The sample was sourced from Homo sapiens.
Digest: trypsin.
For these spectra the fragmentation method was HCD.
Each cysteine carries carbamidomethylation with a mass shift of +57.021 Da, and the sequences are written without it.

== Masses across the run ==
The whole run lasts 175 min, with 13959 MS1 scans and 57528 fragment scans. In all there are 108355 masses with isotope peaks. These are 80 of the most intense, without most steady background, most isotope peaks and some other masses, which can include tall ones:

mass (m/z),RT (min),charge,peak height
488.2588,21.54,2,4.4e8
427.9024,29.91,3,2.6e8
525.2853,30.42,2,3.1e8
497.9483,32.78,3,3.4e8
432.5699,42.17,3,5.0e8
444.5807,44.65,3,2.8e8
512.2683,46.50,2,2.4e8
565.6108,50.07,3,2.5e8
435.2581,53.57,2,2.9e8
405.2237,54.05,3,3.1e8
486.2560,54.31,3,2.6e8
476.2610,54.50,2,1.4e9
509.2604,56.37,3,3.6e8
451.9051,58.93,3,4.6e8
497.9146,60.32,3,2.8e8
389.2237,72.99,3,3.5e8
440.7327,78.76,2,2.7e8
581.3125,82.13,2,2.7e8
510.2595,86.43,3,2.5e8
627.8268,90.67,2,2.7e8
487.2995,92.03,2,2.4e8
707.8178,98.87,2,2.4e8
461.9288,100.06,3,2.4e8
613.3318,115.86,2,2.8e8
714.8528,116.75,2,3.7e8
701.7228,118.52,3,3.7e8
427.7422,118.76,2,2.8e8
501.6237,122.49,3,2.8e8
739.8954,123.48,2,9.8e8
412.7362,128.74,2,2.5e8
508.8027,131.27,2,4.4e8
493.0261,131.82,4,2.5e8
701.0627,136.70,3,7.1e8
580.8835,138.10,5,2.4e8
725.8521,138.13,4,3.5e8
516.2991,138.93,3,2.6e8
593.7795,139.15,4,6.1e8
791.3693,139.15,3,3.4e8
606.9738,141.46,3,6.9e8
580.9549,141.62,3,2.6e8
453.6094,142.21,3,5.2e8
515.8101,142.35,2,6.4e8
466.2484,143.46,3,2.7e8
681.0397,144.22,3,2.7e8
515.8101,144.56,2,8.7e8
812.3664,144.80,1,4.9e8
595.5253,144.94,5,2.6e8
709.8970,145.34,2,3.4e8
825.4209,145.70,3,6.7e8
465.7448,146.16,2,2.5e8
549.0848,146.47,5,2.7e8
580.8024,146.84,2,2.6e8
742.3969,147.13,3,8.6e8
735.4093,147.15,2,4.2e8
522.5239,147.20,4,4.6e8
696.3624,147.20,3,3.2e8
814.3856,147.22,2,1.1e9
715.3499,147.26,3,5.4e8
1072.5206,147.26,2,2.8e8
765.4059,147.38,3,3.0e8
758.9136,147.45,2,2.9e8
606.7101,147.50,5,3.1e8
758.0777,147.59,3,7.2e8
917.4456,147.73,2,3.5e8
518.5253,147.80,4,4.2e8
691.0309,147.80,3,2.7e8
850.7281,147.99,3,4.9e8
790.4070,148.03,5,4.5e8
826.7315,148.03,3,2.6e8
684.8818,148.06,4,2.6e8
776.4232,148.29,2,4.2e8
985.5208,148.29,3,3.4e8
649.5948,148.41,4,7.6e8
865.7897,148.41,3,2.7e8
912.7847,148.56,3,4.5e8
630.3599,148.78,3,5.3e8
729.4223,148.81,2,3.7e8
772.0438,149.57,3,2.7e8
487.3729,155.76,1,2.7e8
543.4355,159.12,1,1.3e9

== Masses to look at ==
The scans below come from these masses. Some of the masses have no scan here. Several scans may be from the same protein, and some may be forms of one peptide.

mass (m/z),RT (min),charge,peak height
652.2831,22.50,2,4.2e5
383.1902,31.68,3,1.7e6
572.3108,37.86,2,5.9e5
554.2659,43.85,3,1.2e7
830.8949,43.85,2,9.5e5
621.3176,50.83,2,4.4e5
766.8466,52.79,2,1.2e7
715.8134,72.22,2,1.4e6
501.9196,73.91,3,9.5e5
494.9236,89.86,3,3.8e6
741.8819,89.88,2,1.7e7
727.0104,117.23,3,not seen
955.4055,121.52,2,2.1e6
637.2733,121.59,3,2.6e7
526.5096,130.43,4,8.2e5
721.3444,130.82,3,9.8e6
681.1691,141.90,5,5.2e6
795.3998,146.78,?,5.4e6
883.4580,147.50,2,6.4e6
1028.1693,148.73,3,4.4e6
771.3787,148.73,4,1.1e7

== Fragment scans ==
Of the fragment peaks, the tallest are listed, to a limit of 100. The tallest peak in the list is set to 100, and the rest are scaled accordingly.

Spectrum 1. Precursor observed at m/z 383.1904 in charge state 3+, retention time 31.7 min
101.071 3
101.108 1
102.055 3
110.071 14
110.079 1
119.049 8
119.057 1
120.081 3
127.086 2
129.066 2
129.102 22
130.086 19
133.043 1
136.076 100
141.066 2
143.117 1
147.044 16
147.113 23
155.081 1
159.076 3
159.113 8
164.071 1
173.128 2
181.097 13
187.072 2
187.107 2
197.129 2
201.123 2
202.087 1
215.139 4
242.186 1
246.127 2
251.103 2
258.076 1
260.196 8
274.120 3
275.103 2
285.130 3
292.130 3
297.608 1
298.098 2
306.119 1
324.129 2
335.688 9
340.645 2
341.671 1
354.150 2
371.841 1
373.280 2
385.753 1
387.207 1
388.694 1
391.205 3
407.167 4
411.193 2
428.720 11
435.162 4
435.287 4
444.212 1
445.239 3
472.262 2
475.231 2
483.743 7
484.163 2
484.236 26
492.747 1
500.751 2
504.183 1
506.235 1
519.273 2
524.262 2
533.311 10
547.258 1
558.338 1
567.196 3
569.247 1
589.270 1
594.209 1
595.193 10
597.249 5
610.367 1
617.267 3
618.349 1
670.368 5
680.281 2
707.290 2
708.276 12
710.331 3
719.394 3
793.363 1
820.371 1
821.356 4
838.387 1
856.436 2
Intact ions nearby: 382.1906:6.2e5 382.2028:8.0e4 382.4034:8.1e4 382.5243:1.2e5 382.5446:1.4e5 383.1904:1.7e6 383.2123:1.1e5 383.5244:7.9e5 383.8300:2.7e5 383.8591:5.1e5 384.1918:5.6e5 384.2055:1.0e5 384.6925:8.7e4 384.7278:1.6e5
Possible peptides:
1. YQGEHCLLK, near certain, 99%
Identified fragments: 101.071 Imm-Q, 101.108 Imm-K, 102.055 Imm-E, 110.071 Imm-H, 129.102 y1-18, 130.086 y1-17, 133.043 Imm-C(cam), 136.076 Imm-Y, 147.113 y1, 159.076 internal GE-28, 187.072 internal GE, 242.186 y2-18, 260.196 y2, 274.120 b2-18, 275.103 b2-17, 292.130 b2, 298.098 internal HC, 306.119 internal GEH-18, 324.129 internal GEH, 335.688 y5(2+), 373.280 y3, 387.207 internal CLL, 391.205 y6-18(2+), 428.720 y7(2+), 483.743 y8-18(2+), 484.163 internal GEHC, 484.236 y8-17(2+), 492.747 y8(2+), 524.262 internal HCLL, 533.311 y4, 670.368 y5, 856.436 y7

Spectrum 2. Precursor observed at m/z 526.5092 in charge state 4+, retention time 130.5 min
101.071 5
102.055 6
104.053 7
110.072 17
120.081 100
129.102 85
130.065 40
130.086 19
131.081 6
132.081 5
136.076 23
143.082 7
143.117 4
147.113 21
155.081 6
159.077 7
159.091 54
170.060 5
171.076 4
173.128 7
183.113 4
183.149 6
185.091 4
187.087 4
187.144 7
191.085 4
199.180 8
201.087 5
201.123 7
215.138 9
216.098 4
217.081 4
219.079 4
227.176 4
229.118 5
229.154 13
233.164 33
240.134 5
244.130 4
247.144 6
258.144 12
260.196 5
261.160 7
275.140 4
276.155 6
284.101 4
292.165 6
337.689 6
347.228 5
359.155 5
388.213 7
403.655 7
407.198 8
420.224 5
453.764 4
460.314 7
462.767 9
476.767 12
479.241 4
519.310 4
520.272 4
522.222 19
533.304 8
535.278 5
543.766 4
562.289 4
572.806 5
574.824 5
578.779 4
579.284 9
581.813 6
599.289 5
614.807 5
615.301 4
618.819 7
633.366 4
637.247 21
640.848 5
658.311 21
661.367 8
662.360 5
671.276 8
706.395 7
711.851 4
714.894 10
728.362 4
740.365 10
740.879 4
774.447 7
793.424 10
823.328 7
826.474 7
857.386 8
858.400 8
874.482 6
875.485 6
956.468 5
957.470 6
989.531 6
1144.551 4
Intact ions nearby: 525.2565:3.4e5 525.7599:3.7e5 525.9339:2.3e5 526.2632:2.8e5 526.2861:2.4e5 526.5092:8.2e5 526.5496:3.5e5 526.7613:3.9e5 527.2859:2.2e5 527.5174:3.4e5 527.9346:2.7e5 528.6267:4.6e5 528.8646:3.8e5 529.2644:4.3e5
Possible peptides: no reliable match

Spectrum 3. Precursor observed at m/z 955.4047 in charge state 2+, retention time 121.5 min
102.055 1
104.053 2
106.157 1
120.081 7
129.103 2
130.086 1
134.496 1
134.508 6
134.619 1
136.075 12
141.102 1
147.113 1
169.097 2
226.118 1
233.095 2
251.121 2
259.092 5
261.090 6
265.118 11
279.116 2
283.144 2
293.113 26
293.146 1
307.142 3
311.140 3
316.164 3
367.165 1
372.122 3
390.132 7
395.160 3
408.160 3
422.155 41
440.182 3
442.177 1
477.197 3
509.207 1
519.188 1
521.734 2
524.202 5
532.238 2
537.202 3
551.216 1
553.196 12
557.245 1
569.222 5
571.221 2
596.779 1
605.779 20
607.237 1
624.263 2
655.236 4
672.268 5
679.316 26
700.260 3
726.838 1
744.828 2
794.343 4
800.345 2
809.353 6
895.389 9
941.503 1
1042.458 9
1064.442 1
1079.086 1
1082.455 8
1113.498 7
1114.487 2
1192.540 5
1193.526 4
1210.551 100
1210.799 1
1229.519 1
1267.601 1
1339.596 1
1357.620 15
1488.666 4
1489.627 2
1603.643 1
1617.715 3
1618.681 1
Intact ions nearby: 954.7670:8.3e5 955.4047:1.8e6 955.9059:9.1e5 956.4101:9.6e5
Possible peptides:
1. YEEMFPAFTDSRECK, near certain, 99%
Identified fragments: 102.055 Imm-E, 104.053 Imm-M, 120.081 Imm-F, 129.103 y1-18, 130.086 y1-17, 136.075 Imm-Y, 141.102 internal PA-28, 147.113 y1, 169.097 internal PA, 233.095 internal EM-28, 251.121 internal MF-28, 259.092 internal EE, 261.090 internal EM, 265.118 a2, 279.116 internal MF, 293.113 b2, 307.142 y2, 316.164 internal FPA, 372.122 internal EEM-18, 390.132 internal EEM, 408.160 internal EMF, 422.155 b3, 521.734 y8(2+), 532.238 internal PAFTD, 537.202 internal EEMF, 553.196 b4, 557.245 y9(2+), 596.779 y10-18(2+), 605.779 y10(2+), 672.268 a5, 679.316 y5, 700.260 b5, 744.828 y12(2+), 794.343 y6, 800.345 y13-18(2+), 809.353 y13(2+), 895.389 y7, 1042.458 y8, 1113.498 y9, 1192.540 y10-18, 1193.526 y10-17, 1210.551 y10, 1339.596 y11-18, 1357.620 y11, 1488.666 y12, 1617.715 y13

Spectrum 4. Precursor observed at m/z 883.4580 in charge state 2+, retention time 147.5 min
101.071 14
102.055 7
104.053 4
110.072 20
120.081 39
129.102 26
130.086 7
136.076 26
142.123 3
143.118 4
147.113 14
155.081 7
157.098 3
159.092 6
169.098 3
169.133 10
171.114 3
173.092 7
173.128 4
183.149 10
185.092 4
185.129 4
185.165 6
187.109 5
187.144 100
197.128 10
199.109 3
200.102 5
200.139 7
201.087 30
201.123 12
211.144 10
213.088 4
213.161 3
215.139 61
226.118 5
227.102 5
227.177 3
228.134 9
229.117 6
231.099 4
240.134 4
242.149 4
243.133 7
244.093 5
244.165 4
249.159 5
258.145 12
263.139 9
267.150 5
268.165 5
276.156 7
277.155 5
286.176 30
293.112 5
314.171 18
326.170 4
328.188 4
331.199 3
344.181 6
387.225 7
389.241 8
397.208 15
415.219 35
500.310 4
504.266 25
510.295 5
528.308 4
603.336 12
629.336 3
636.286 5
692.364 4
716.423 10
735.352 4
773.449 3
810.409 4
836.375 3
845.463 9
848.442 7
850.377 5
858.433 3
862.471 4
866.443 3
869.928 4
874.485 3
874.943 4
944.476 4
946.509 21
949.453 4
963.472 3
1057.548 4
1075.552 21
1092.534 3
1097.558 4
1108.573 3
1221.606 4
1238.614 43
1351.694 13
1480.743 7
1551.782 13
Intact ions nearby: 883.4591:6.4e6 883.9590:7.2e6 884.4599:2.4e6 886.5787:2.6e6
Possible peptides:
1. TIAEIYETELVDIEK, near certain, 99%
Identified fragments: 102.055 Imm-E, 129.102 y1-18, 130.086 y1-17, 136.076 Imm-Y, 147.113 y1, 173.092 internal AE-28, 185.129 internal IA, 185.165 internal LV-28, 187.144 a2, 197.128 b2-18, 201.087 internal AE, 201.123 internal DI-28, 213.088 internal ET-18, 213.161 internal LV, 215.139 b2, 229.117 internal DI, 231.099 internal ET, 243.133 internal EI, 249.159 internal IY-28, 258.145 y2-18, 268.165 b3-18, 276.156 y2, 277.155 internal IY, 286.176 b3, 293.112 internal YE, 314.171 internal IAE, 326.170 internal TEL-18, 328.188 internal LVD, 344.181 internal TEL, 387.225 a4, 389.241 y3, 397.208 b4-18, 415.219 b4, 500.310 a5, 504.266 y4, 510.295 b5-18, 528.308 b5, 603.336 y5, 716.423 y6, 845.463 y7, 874.943 precursor-17(2+), 946.509 y8, 1057.548 y9-18, 1075.552 y9, 1238.614 y10, 1351.694 y11, 1480.743 y12, 1551.782 y13

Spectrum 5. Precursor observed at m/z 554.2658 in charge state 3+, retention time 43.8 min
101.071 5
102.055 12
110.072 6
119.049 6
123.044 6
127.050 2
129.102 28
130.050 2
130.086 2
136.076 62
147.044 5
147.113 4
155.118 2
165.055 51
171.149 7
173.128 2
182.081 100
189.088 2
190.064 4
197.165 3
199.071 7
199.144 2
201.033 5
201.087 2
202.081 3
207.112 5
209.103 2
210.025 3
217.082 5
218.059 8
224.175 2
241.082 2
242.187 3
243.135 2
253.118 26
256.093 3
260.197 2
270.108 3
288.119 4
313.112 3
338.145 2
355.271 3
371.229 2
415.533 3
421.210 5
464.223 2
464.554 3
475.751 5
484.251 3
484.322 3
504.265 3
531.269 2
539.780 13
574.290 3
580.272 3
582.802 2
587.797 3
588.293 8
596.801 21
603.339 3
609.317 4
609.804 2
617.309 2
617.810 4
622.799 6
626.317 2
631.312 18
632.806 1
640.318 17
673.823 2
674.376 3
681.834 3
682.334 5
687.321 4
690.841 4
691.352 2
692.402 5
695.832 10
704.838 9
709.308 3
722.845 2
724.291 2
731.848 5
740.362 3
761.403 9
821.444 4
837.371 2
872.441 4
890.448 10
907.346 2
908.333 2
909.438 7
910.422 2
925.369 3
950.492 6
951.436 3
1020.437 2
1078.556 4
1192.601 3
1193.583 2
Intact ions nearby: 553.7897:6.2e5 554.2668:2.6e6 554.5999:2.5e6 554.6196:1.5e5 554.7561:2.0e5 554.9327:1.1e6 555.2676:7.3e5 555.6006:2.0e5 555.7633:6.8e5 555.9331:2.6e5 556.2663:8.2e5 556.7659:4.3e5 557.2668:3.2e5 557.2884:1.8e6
Possible peptides:
1. KLLEAHEEQNSEAY, near certain, 99%
Identified fragments: 101.071 Imm-Q, 102.055 Imm-E, 110.072 Imm-H, 136.076 Imm-Y, 182.081 y1, 189.088 internal SE-28, 199.071 internal SE-18, 201.087 internal EA, 202.081 internal NS, 209.103 internal AH, 217.082 internal SE, 224.175 b2-18, 242.187 b2, 243.135 internal LE, 253.118 y2, 270.108 internal SEA-18, 288.119 internal SEA, 338.145 internal EAH, 355.271 b3, 475.751 b8(2+), 531.269 b9-17(2+), 539.780 b9(2+), 587.797 b10-18(2+), 588.293 b10-17(2+), 596.801 b10(2+), 631.312 b11-18(2+), 640.318 b11(2+), 692.402 b6, 695.832 b12-18(2+), 704.838 b12(2+), 731.848 b13-17(2+), 740.362 b13(2+), 821.444 b7, 950.492 b8, 1078.556 b9, 1192.601 b10

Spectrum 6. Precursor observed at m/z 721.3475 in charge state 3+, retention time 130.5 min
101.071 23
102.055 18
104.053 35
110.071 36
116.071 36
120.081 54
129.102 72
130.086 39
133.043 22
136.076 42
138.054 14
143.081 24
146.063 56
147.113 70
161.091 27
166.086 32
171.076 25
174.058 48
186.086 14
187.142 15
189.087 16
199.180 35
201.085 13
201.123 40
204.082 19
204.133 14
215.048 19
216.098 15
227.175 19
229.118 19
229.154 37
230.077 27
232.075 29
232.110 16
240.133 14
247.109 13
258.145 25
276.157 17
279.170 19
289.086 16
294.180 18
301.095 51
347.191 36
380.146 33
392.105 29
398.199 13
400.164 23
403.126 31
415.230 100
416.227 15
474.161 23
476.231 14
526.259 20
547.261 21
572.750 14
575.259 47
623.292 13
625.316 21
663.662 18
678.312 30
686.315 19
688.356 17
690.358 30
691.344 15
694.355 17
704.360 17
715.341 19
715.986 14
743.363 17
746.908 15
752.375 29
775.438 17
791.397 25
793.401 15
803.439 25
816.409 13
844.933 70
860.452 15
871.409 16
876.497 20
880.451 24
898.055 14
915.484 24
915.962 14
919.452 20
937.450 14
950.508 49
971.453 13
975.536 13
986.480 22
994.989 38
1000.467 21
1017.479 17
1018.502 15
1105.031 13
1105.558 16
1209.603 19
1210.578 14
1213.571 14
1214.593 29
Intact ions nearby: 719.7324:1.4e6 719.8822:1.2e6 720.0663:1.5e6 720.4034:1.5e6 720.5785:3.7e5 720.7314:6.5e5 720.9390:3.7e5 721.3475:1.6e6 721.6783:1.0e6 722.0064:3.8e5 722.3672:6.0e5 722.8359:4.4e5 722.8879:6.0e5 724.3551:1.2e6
Possible peptides:
1. (ac)-MDNAGKEREAVQLMAEAEK, near certain, 99%
Identified fragments: 101.071 Imm-Q, 102.055 Imm-E, 104.053 Imm-M, 129.102 y1-18, 130.086 y1-17, 146.063 a1, 147.113 y1, 174.058 b1, 258.145 y2-18, 276.157 y2, 289.086 b2, 347.191 y3, 403.126 b3, 474.161 b4, 476.231 y4, 547.261 y5, 572.750 b10(2+), 625.316 y17(3+), 663.662 y18(3+), 678.312 y6, 686.315 b12(2+), 715.341 precursor-18(3+), 743.363 y13-18(2+), 752.375 y13(2+), 791.397 y7, 816.409 y14(2+), 844.933 y15(2+), 880.451 y16(2+), 919.452 y8, 986.480 y18-17(2+), 994.989 y18(2+)

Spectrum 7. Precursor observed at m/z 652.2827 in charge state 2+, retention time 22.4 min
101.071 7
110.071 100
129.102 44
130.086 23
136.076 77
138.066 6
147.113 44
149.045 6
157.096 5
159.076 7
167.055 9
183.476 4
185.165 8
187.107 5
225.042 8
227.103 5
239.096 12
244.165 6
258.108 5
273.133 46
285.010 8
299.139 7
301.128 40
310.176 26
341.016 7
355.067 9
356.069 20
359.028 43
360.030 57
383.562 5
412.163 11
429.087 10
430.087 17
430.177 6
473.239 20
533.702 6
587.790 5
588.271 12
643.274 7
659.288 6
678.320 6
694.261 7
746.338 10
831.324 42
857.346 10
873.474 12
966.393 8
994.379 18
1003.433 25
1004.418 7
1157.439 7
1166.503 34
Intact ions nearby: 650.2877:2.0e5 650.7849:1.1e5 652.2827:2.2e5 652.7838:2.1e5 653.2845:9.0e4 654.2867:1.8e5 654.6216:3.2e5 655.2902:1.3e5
Possible peptides:
1. HYEQSADYYK, near certain, 99%
Identified fragments: 101.071 Imm-Q, 110.071 Imm-H, 129.102 y1-18, 130.086 y1-17, 136.076 Imm-Y, 147.113 y1, 159.076 internal SA, 258.108 internal EQ, 273.133 a2, 301.128 b2, 310.176 y2, 412.163 b3-18, 430.177 b3, 473.239 y3, 588.271 y4, 643.274 precursor-18(2+), 746.338 y6, 831.324 b7, 966.393 a8, 994.379 b8, 1003.433 y8, 1157.439 b9, 1166.503 y9

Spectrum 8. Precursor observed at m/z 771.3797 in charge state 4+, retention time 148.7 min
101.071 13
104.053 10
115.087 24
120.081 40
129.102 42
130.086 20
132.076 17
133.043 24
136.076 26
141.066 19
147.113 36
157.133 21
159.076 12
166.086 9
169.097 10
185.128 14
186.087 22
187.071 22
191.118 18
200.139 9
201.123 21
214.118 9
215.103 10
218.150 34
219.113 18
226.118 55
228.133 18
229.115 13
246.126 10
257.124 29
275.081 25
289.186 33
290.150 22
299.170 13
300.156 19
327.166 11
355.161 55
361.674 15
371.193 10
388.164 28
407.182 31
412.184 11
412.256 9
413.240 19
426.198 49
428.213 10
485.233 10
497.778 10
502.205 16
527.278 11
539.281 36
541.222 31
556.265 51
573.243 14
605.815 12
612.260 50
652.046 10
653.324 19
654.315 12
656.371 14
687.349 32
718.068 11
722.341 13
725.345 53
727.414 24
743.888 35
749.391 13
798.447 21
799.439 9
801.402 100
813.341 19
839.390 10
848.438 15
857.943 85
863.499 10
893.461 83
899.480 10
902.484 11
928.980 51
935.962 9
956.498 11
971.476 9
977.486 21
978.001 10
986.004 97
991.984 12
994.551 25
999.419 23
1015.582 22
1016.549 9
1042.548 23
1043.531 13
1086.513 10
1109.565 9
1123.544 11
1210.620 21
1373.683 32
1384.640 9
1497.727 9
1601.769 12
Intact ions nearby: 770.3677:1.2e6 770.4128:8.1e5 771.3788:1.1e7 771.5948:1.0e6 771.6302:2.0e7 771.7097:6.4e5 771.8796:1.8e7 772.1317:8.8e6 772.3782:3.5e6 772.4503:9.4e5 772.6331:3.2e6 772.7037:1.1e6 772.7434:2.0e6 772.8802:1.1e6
Possible peptides:
1. ADPQEAINCLNAAIDIYTDMGRFTIAAK, near certain, 99%
Identified fragments: 101.071 Imm-Q, 104.053 Imm-M, 120.081 Imm-F, 129.102 y1-18, 130.086 y1-17, 133.043 Imm-C(cam), 136.076 Imm-Y, 147.113 y1, 157.133 internal AI-28, 159.076 a2, 185.128 internal AI, 186.087 internal NA, 187.071 b2, 200.139 y2-18, 201.123 y2-17, 218.150 y2, 226.118 internal PQ, 228.133 internal IN, 257.124 internal NAA, 275.081 internal NC, 289.186 y3, 299.170 internal AIN, 300.156 internal AID, 355.161 internal PQE, 371.193 internal AAID, 388.164 internal INC, 412.184 b4, 413.240 internal AIDI, 426.198 internal PQEA, 428.213 internal EAIN, 497.778 y9(2+), 502.205 internal NCLN, 539.281 internal PQEAI, 541.222 b5, 605.815 y11(2+), 612.260 b6, 653.324 internal PQEAIN, 687.349 y12(2+), 725.345 b7, 743.888 y13(2+), 801.402 y14(2+), 839.390 b8, 857.943 y15(2+), 863.499 y8, 893.461 y16(2+), 928.980 y17(2+), 977.486 y18-17(2+), 986.004 y18(2+), 994.551 y9, 999.419 b9, 1042.548 y19(2+), 1109.565 y10, 1210.620 y11, 1373.683 y12, 1497.727 y27-17(2+)

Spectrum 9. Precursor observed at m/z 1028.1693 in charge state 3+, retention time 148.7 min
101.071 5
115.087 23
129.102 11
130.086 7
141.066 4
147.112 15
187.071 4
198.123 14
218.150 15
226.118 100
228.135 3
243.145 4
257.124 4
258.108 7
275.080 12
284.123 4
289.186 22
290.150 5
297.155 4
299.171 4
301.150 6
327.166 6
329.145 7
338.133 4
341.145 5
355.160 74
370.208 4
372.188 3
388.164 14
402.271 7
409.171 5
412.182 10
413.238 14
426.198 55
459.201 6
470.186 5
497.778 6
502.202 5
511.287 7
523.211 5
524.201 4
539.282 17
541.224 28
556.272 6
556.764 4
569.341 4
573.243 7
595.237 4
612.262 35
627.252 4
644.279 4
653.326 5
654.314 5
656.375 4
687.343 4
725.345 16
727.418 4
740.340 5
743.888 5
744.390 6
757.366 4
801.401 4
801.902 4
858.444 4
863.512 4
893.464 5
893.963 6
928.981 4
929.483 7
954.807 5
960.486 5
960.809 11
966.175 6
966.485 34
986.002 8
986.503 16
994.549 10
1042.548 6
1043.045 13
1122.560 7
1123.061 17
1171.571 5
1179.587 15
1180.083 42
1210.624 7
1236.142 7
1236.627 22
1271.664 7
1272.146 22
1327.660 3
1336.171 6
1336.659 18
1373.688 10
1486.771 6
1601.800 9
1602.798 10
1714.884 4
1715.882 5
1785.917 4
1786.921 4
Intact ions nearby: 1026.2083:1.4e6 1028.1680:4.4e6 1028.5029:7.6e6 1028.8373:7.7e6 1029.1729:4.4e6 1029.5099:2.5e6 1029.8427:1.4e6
The same neutral mass as scan 8, at another charge and at about the same time. Shared peaks include scan 8's y12, y12(2+), y13(2+), y14(2+), y16(2+), y17(2+), y18(2+) and y19(2+).
Possible peptides:
1. ADPQEAINCLNAAIDIYTDMGRFTIAAK, near certain, 99%
Identified fragments: 101.071 Imm-Q, 129.102 y1-18, 130.086 y1-17, 147.112 y1, 187.071 b2, 218.150 y2, 257.124 internal NAA, 284.123 b3, 289.186 y3, 299.171 internal AIN, 329.145 internal QEA, 341.145 internal DPQ, 355.160 internal PQE, 370.208 internal LNAA, 388.164 internal INC, 402.271 y4, 412.182 b4, 413.238 internal AIDI, 426.198 internal PQEA, 459.201 internal AINC, 470.186 internal DPQE, 497.778 y9(2+), 523.211 b5-18, 524.201 b5-17, 539.282 internal PQEAI, 541.224 b5, 595.237 b6-17, 612.262 b6, 653.326 internal PQEAIN, 687.343 y12(2+), 725.345 b7, 743.888 y13(2+), 744.390 y13(2+) M+1, 801.401 y14(2+), 801.902 y14(2+) M+1, 863.512 y8, 893.464 y16(2+), 893.963 y16(2+) M+1, 928.981 y17(2+), 929.483 y17(2+) M+1, 986.002 y18(2+), 986.503 y18(2+) M+1, 994.549 y9, 1042.548 y19(2+), 1043.045 y19(2+) M+1, 1122.560 y20(2+), 1123.061 y20(2+) M+1, 1179.587 y21(2+), 1210.624 y11, 1327.660 y24-17(2+), 1336.171 y24(2+), 1373.688 y12, 1486.771 y13, 1601.800 y14, 1602.798 y14 M+1, 1714.884 y15, 1715.882 y15 M+1, 1785.917 y16, 1786.921 y16 M+1

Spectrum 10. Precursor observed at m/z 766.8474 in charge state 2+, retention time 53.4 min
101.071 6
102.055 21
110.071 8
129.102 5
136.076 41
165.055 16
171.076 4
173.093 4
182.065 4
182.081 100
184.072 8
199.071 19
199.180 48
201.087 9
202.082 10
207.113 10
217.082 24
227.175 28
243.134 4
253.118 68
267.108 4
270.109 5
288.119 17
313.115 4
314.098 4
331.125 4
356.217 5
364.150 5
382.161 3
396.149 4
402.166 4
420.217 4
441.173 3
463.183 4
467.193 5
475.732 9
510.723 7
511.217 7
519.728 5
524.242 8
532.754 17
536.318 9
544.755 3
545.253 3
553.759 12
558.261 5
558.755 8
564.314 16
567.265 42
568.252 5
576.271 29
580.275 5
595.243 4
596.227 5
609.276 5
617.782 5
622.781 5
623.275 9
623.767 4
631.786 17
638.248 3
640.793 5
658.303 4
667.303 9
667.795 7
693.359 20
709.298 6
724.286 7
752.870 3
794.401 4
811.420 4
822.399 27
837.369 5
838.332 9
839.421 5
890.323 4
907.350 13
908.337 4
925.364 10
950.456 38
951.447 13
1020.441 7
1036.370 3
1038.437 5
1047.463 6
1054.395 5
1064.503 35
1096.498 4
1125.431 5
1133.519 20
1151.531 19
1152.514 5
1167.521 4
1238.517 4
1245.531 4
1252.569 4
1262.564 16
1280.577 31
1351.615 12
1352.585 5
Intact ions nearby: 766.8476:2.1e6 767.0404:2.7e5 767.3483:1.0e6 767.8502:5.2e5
Compared with scan 5, the neutral mass is about 128.10 Da lighter. The peaks in common include scan 5's y1 and y2. Moved by the same mass: scan 5's b3 to 227.175 (b2 here), b6 to 564.314 (b5 here), b7 to 693.359 (b6 here), b8 to 822.399 (b7 here), b9 to 950.456 (b8 here).
Possible peptides:
1. LLEAHEEQNSEAY, near certain, 99%
Identified fragments: 101.071 Imm-Q, 102.055 Imm-E, 110.071 Imm-H, 136.076 Imm-Y, 173.093 internal EA-28, 182.081 y1, 184.072 internal NS-18, 199.071 internal SE-18, 199.180 a2, 201.087 internal EA, 202.082 internal NS, 217.082 internal SE, 227.175 b2, 243.134 internal LE, 253.118 y2, 267.108 internal HE, 270.109 internal SEA-18, 288.119 internal SEA, 313.115 internal NSE-18, 331.125 internal NSE, 356.217 b3, 364.150 y3-18, 382.161 y3, 396.149 internal HEE, 475.732 b8(2+), 524.242 b9-17(2+), 532.754 b9(2+), 536.318 a5, 564.314 b5, 567.265 b10-18(2+), 576.271 b10(2+), 631.786 b11-18(2+), 640.793 b11(2+), 667.303 b12-18(2+), 667.795 b12-17(2+), 693.359 b6, 794.401 a7, 822.399 b7, 950.456 b8, 1064.503 b9, 1133.519 b10-18, 1151.531 b10, 1262.564 b11-18, 1280.577 b11, 1351.615 b12

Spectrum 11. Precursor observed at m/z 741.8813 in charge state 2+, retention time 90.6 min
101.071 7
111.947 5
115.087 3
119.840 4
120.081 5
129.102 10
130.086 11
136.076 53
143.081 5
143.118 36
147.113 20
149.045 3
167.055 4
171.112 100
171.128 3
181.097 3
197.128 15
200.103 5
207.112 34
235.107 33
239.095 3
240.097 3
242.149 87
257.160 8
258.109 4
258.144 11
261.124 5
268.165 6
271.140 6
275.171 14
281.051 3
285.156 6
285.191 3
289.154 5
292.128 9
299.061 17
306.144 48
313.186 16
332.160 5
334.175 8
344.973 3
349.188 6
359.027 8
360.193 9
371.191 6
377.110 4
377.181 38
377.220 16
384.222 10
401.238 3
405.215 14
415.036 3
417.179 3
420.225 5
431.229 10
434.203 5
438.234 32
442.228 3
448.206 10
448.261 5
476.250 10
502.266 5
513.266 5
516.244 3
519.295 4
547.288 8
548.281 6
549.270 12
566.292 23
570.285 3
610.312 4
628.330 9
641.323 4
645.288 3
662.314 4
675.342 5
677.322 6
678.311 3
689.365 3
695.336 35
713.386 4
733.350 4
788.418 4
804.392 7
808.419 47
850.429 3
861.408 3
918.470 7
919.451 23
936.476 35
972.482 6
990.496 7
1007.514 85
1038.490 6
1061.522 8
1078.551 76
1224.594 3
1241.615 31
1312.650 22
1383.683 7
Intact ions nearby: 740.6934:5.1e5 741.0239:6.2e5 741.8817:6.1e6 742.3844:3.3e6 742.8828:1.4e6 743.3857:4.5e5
Possible peptides:
1. VAAYAAQLEQYQK, near certain, 99%
Identified fragments: 101.071 Imm-Q, 115.087 internal AA-28, 129.102 y1-18, 130.086 y1-17, 136.076 Imm-Y, 143.081 internal AA, 143.118 a2, 147.113 y1, 171.112 b2, 200.103 internal AQ, 207.112 internal AY-28, 235.107 internal AY, 240.097 internal EQ-18, 242.149 b3, 257.160 y2-18, 258.109 internal EQ, 258.144 y2-17, 271.140 internal AAQ, 275.171 y2, 292.128 internal QY, 306.144 internal AAY, 313.186 internal AQL, 371.191 internal QLE, 377.181 internal AAYA, 377.220 a4, 384.222 internal AAQL, 405.215 b4, 420.225 y3-18, 434.203 internal YAAQ, 438.234 y3, 442.228 internal AQLE, 476.250 b5, 519.295 a6, 547.288 b6, 548.281 y4-18, 549.270 y4-17, 566.292 y4, 675.342 b7, 677.322 y5-18, 678.311 y5-17, 695.336 y5, 808.419 y6, 918.470 y7-18, 919.451 y7-17, 936.476 y7, 990.496 y8-17, 1007.514 y8, 1061.522 y9-17, 1078.551 y9, 1224.594 y10-17, 1241.615 y10, 1312.650 y11, 1383.683 y12

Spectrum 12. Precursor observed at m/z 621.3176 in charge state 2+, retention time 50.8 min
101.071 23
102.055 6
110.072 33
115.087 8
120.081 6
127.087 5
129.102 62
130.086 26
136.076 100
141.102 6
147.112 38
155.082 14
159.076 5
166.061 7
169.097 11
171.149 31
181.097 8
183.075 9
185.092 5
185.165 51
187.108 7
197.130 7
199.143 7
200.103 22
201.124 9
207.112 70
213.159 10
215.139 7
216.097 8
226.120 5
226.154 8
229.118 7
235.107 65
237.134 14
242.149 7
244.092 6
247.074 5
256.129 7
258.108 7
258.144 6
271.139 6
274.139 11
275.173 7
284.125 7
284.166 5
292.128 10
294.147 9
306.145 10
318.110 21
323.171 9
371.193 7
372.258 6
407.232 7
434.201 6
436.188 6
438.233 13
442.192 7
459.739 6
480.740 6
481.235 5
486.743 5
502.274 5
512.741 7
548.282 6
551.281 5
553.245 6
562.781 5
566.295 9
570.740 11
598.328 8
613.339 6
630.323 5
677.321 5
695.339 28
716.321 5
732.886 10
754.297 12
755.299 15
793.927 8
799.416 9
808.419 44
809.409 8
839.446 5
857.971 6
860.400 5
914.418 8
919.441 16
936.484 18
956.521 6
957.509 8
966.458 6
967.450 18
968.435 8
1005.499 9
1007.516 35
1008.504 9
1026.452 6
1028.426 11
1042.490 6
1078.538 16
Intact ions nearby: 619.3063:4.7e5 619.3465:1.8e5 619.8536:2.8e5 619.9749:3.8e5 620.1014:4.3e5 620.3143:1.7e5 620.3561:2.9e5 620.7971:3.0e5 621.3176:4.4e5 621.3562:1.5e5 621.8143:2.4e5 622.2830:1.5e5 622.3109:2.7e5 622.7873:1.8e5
Compared with scan 11, the neutral mass is about 241.13 Da lighter. Shared peaks include that scan's y2, y3, y4, y5, y6, y7, y8 and y9.
Possible peptides:
1. YAAQLEQYQK, very likely, 90%
Identified fragments: 101.071 Imm-Q, 102.055 Imm-E, 129.102 y1-18, 130.086 y1-17, 136.076 Imm-Y, 147.112 y1, 200.103 internal AQ, 207.112 a2, 235.107 b2, 242.149 internal QL, 258.108 internal EQ, 258.144 y2-17, 271.139 internal AAQ, 275.173 y2, 292.128 internal QY, 306.145 b3, 371.193 internal QLE, 434.201 b4, 438.233 y3, 459.739 y7-18(2+), 548.282 y4-18, 566.295 y4, 677.321 y5-18, 695.339 y5, 808.419 y6, 919.441 y7-17, 936.484 y7, 967.450 b8, 1007.516 y8, 1078.538 y9

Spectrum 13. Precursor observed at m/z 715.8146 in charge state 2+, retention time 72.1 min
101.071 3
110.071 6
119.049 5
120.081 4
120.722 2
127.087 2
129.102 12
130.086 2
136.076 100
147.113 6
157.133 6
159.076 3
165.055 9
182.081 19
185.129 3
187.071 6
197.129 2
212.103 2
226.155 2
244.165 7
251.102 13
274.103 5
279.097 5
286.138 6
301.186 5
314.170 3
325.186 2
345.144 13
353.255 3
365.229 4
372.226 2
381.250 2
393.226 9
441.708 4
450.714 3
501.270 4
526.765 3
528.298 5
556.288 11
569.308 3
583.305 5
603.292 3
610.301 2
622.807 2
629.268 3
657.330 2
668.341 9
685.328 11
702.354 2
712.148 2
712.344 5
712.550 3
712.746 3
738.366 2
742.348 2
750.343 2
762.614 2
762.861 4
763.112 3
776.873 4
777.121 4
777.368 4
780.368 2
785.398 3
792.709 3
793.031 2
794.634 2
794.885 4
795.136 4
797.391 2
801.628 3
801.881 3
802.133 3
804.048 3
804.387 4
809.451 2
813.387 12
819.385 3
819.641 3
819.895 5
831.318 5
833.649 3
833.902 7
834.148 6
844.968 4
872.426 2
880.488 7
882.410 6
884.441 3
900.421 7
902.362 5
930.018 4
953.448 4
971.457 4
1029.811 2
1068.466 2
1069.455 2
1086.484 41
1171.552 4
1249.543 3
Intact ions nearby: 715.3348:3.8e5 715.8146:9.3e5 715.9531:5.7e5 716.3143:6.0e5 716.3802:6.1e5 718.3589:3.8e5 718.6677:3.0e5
Possible peptides:
1. AIAHYEQSADYY, near certain, 99%
Identified fragments: 101.071 Imm-Q, 110.071 Imm-H, 136.076 Imm-Y, 157.133 a2, 159.076 internal SA, 182.081 y1, 185.129 b2, 187.071 internal AD, 251.102 internal DY-28, 274.103 internal SAD, 279.097 internal DY, 345.144 y2, 365.229 a4, 393.226 b4, 441.708 b8-18(2+), 450.714 b8(2+), 556.288 b5, 685.328 b6, 785.398 a7, 813.387 b7, 872.426 a8, 882.410 b8-18, 900.421 b8, 953.448 b9-18, 971.457 b9, 1068.466 b10-18, 1069.455 b10-17, 1086.484 b10, 1249.543 b11

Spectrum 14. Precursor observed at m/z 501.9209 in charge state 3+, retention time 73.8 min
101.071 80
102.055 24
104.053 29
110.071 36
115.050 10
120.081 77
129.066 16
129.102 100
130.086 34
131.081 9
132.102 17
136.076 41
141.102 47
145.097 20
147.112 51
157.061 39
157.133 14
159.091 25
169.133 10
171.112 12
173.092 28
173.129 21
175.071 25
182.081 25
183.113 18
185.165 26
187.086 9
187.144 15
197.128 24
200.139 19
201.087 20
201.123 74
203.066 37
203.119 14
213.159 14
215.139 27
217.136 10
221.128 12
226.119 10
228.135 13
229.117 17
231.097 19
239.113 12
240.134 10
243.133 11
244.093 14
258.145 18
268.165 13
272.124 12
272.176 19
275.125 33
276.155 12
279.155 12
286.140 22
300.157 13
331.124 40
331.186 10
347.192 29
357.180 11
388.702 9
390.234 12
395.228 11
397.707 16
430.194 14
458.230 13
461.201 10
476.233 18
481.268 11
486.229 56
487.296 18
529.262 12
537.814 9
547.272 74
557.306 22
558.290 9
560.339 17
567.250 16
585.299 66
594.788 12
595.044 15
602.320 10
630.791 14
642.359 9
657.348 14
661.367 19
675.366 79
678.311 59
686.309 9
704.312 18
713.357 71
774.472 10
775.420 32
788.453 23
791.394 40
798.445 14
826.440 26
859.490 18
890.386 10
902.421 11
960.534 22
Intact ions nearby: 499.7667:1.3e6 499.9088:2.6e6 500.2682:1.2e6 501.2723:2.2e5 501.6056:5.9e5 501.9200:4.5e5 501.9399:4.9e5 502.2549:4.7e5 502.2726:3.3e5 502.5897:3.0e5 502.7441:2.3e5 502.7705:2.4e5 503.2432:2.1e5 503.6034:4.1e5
Against scan 6, this peptide measures about 658.28 Da lighter. Shared peaks include that scan's y1, y2, y3, y4, y5, y6 and y7. Moved by the same mass, divided by the ion's charge: scan 6's b12(2+) to 357.180 (b6(2+) here).
Possible peptides:
1. EREAVQLMAEAEK, near certain, 99%
Identified fragments: 101.071 Imm-Q, 102.055 a1, 104.053 Imm-M, 129.102 y1-18, 130.086 y1-17, 147.112 y1, 258.145 y2-18, 272.124 internal AEA, 276.155 y2, 300.157 internal EAV, 347.192 y3, 357.180 b6(2+), 476.233 y4, 486.229 b4, 529.262 y5-18, 547.272 y5, 557.306 a5, 585.299 b5, 678.311 y6, 713.357 b6, 791.394 y7, 798.445 a7, 826.440 b7, 902.421 y8-17

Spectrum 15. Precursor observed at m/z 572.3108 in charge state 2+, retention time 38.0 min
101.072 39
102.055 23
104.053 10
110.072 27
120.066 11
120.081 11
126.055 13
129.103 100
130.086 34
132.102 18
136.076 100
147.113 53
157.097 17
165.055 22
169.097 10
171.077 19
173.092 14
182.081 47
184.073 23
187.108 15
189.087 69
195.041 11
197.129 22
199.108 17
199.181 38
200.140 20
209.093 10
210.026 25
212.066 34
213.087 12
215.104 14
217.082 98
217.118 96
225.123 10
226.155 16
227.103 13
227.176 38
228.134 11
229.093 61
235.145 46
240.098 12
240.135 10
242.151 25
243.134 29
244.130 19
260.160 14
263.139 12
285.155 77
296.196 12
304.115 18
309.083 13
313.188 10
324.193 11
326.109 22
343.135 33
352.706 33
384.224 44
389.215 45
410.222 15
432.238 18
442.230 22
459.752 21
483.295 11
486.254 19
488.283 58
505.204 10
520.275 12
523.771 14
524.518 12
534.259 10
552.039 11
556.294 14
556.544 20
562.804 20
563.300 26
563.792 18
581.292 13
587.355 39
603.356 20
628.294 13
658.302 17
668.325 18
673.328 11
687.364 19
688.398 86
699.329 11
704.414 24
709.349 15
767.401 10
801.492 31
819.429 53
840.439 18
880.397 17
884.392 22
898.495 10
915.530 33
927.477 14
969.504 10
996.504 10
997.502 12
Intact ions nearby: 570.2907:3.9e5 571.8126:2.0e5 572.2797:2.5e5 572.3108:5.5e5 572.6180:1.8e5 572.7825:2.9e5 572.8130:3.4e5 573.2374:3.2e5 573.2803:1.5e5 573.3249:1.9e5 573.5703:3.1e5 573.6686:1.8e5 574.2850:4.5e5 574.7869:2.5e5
Possible peptides:
1. NNNLTVVGNAK, near certain, 99%
Identified fragments: 129.103 y1-18, 130.086 y1-17, 147.113 y1, 200.140 y2-18, 212.066 b2-17, 229.093 b2, 326.109 b3-17, 343.135 b3, 389.215 y4, 488.283 y5, 563.300 precursor-18(2+), 563.792 precursor-17(2+), 587.355 y6, 688.398 y7, 801.492 y8, 898.495 y9-17, 915.530 y9, 997.502 b10

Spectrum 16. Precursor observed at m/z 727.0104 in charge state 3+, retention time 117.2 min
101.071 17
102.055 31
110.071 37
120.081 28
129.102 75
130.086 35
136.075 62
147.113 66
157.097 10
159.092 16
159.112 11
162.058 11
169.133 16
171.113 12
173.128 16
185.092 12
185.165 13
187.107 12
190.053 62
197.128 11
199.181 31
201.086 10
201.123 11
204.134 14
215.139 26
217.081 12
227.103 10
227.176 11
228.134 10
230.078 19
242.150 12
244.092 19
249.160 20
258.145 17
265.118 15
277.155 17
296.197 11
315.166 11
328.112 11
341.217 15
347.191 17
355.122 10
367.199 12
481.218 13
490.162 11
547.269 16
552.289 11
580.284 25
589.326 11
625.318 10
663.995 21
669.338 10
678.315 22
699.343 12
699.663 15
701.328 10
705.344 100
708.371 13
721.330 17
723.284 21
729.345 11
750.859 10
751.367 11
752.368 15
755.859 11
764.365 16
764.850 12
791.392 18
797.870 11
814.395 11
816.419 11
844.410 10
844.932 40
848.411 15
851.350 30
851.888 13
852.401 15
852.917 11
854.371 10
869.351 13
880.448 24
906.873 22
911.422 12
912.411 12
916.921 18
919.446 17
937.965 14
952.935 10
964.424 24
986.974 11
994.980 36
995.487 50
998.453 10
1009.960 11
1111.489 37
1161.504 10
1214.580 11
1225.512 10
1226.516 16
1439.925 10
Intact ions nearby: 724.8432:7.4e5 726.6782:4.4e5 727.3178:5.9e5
Compared with scan 6, this peptide measures about 16.99 Da heavier. The peaks in common include scan 6's y7, y8, y13(2+), y14(2+), y15(2+), y16(2+), y17(3+) and y18(2+).
Possible peptides:
1. (carb)-M(ox)DNAGKEREAVQLMAEAEK, very likely, 90%
Identified fragments: 101.071 Imm-Q, 102.055 Imm-E, 129.102 y1-18, 130.086 y1-17, 147.113 y1, 258.145 y2-18, 315.166 internal GKE, 341.217 internal VQL, 347.191 y3, 481.218 b8(2+), 547.269 y5, 625.318 y17(3+), 678.315 y6, 721.330 precursor-17(3+), 751.367 b13(2+), 752.368 y13(2+), 791.392 y7, 816.419 y14(2+), 844.932 y15(2+), 852.401 b15(2+), 880.448 y16(2+), 916.921 b16(2+), 919.446 y8, 994.980 y18(2+), 995.487 y18(2+) M+1, 1161.504 b10

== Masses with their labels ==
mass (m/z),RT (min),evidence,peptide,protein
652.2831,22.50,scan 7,HYEQSADYYK,NAPB (or a close relative)
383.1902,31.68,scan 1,YQGEHCLLK,TRNT1
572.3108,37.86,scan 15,NNNLTVVGNAK,WDR13
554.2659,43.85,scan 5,KLLEAHEEQNSEAY,NAPB
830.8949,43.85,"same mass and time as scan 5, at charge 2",KLLEAHEEQNSEAY,NAPB
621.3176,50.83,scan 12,YAAQLEQYQK,NAPB
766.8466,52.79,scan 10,LLEAHEEQNSEAY,NAPB
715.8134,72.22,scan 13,AIAHYEQSADYY,NAPB (or a close relative)
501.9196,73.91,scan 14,EREAVQLMAEAEK,NAPB
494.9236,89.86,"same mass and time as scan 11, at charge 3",VAAYAAQLEQYQK,NAPB
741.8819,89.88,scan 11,VAAYAAQLEQYQK,NAPB
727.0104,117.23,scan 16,(carb)-M(ox)DNAGKEREAVQLMAEAEK,NAPB
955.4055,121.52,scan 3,YEEMFPAFTDSRECK,NAPB
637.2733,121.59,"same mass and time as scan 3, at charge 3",YEEMFPAFTDSRECK,NAPB
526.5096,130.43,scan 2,unlabelled,-
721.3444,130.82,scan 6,(ac)-MDNAGKEREAVQLMAEAEK,NAPB
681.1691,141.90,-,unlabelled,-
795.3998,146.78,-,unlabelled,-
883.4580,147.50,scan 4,TIAEIYETELVDIEK,NAPB
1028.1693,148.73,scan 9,ADPQEAINCLNAAIDIYTDMGRFTIAAK,NAPB
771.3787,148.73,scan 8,ADPQEAINCLNAAIDIYTDMGRFTIAAK,NAPB

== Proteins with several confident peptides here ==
- Scans 3, 4, 5, 6, 7, 8, 9, 10, 11, 12, 13, 14 and 16: 11 peptides of Beta-soluble NSF attachment protein (NAPB, Q9H115). These scans cover residues 1-19, 95-122, 126-153, 168-180, 228-242 and 246-259 of its 298 residues. 2 of the peptides could also come from a close relative.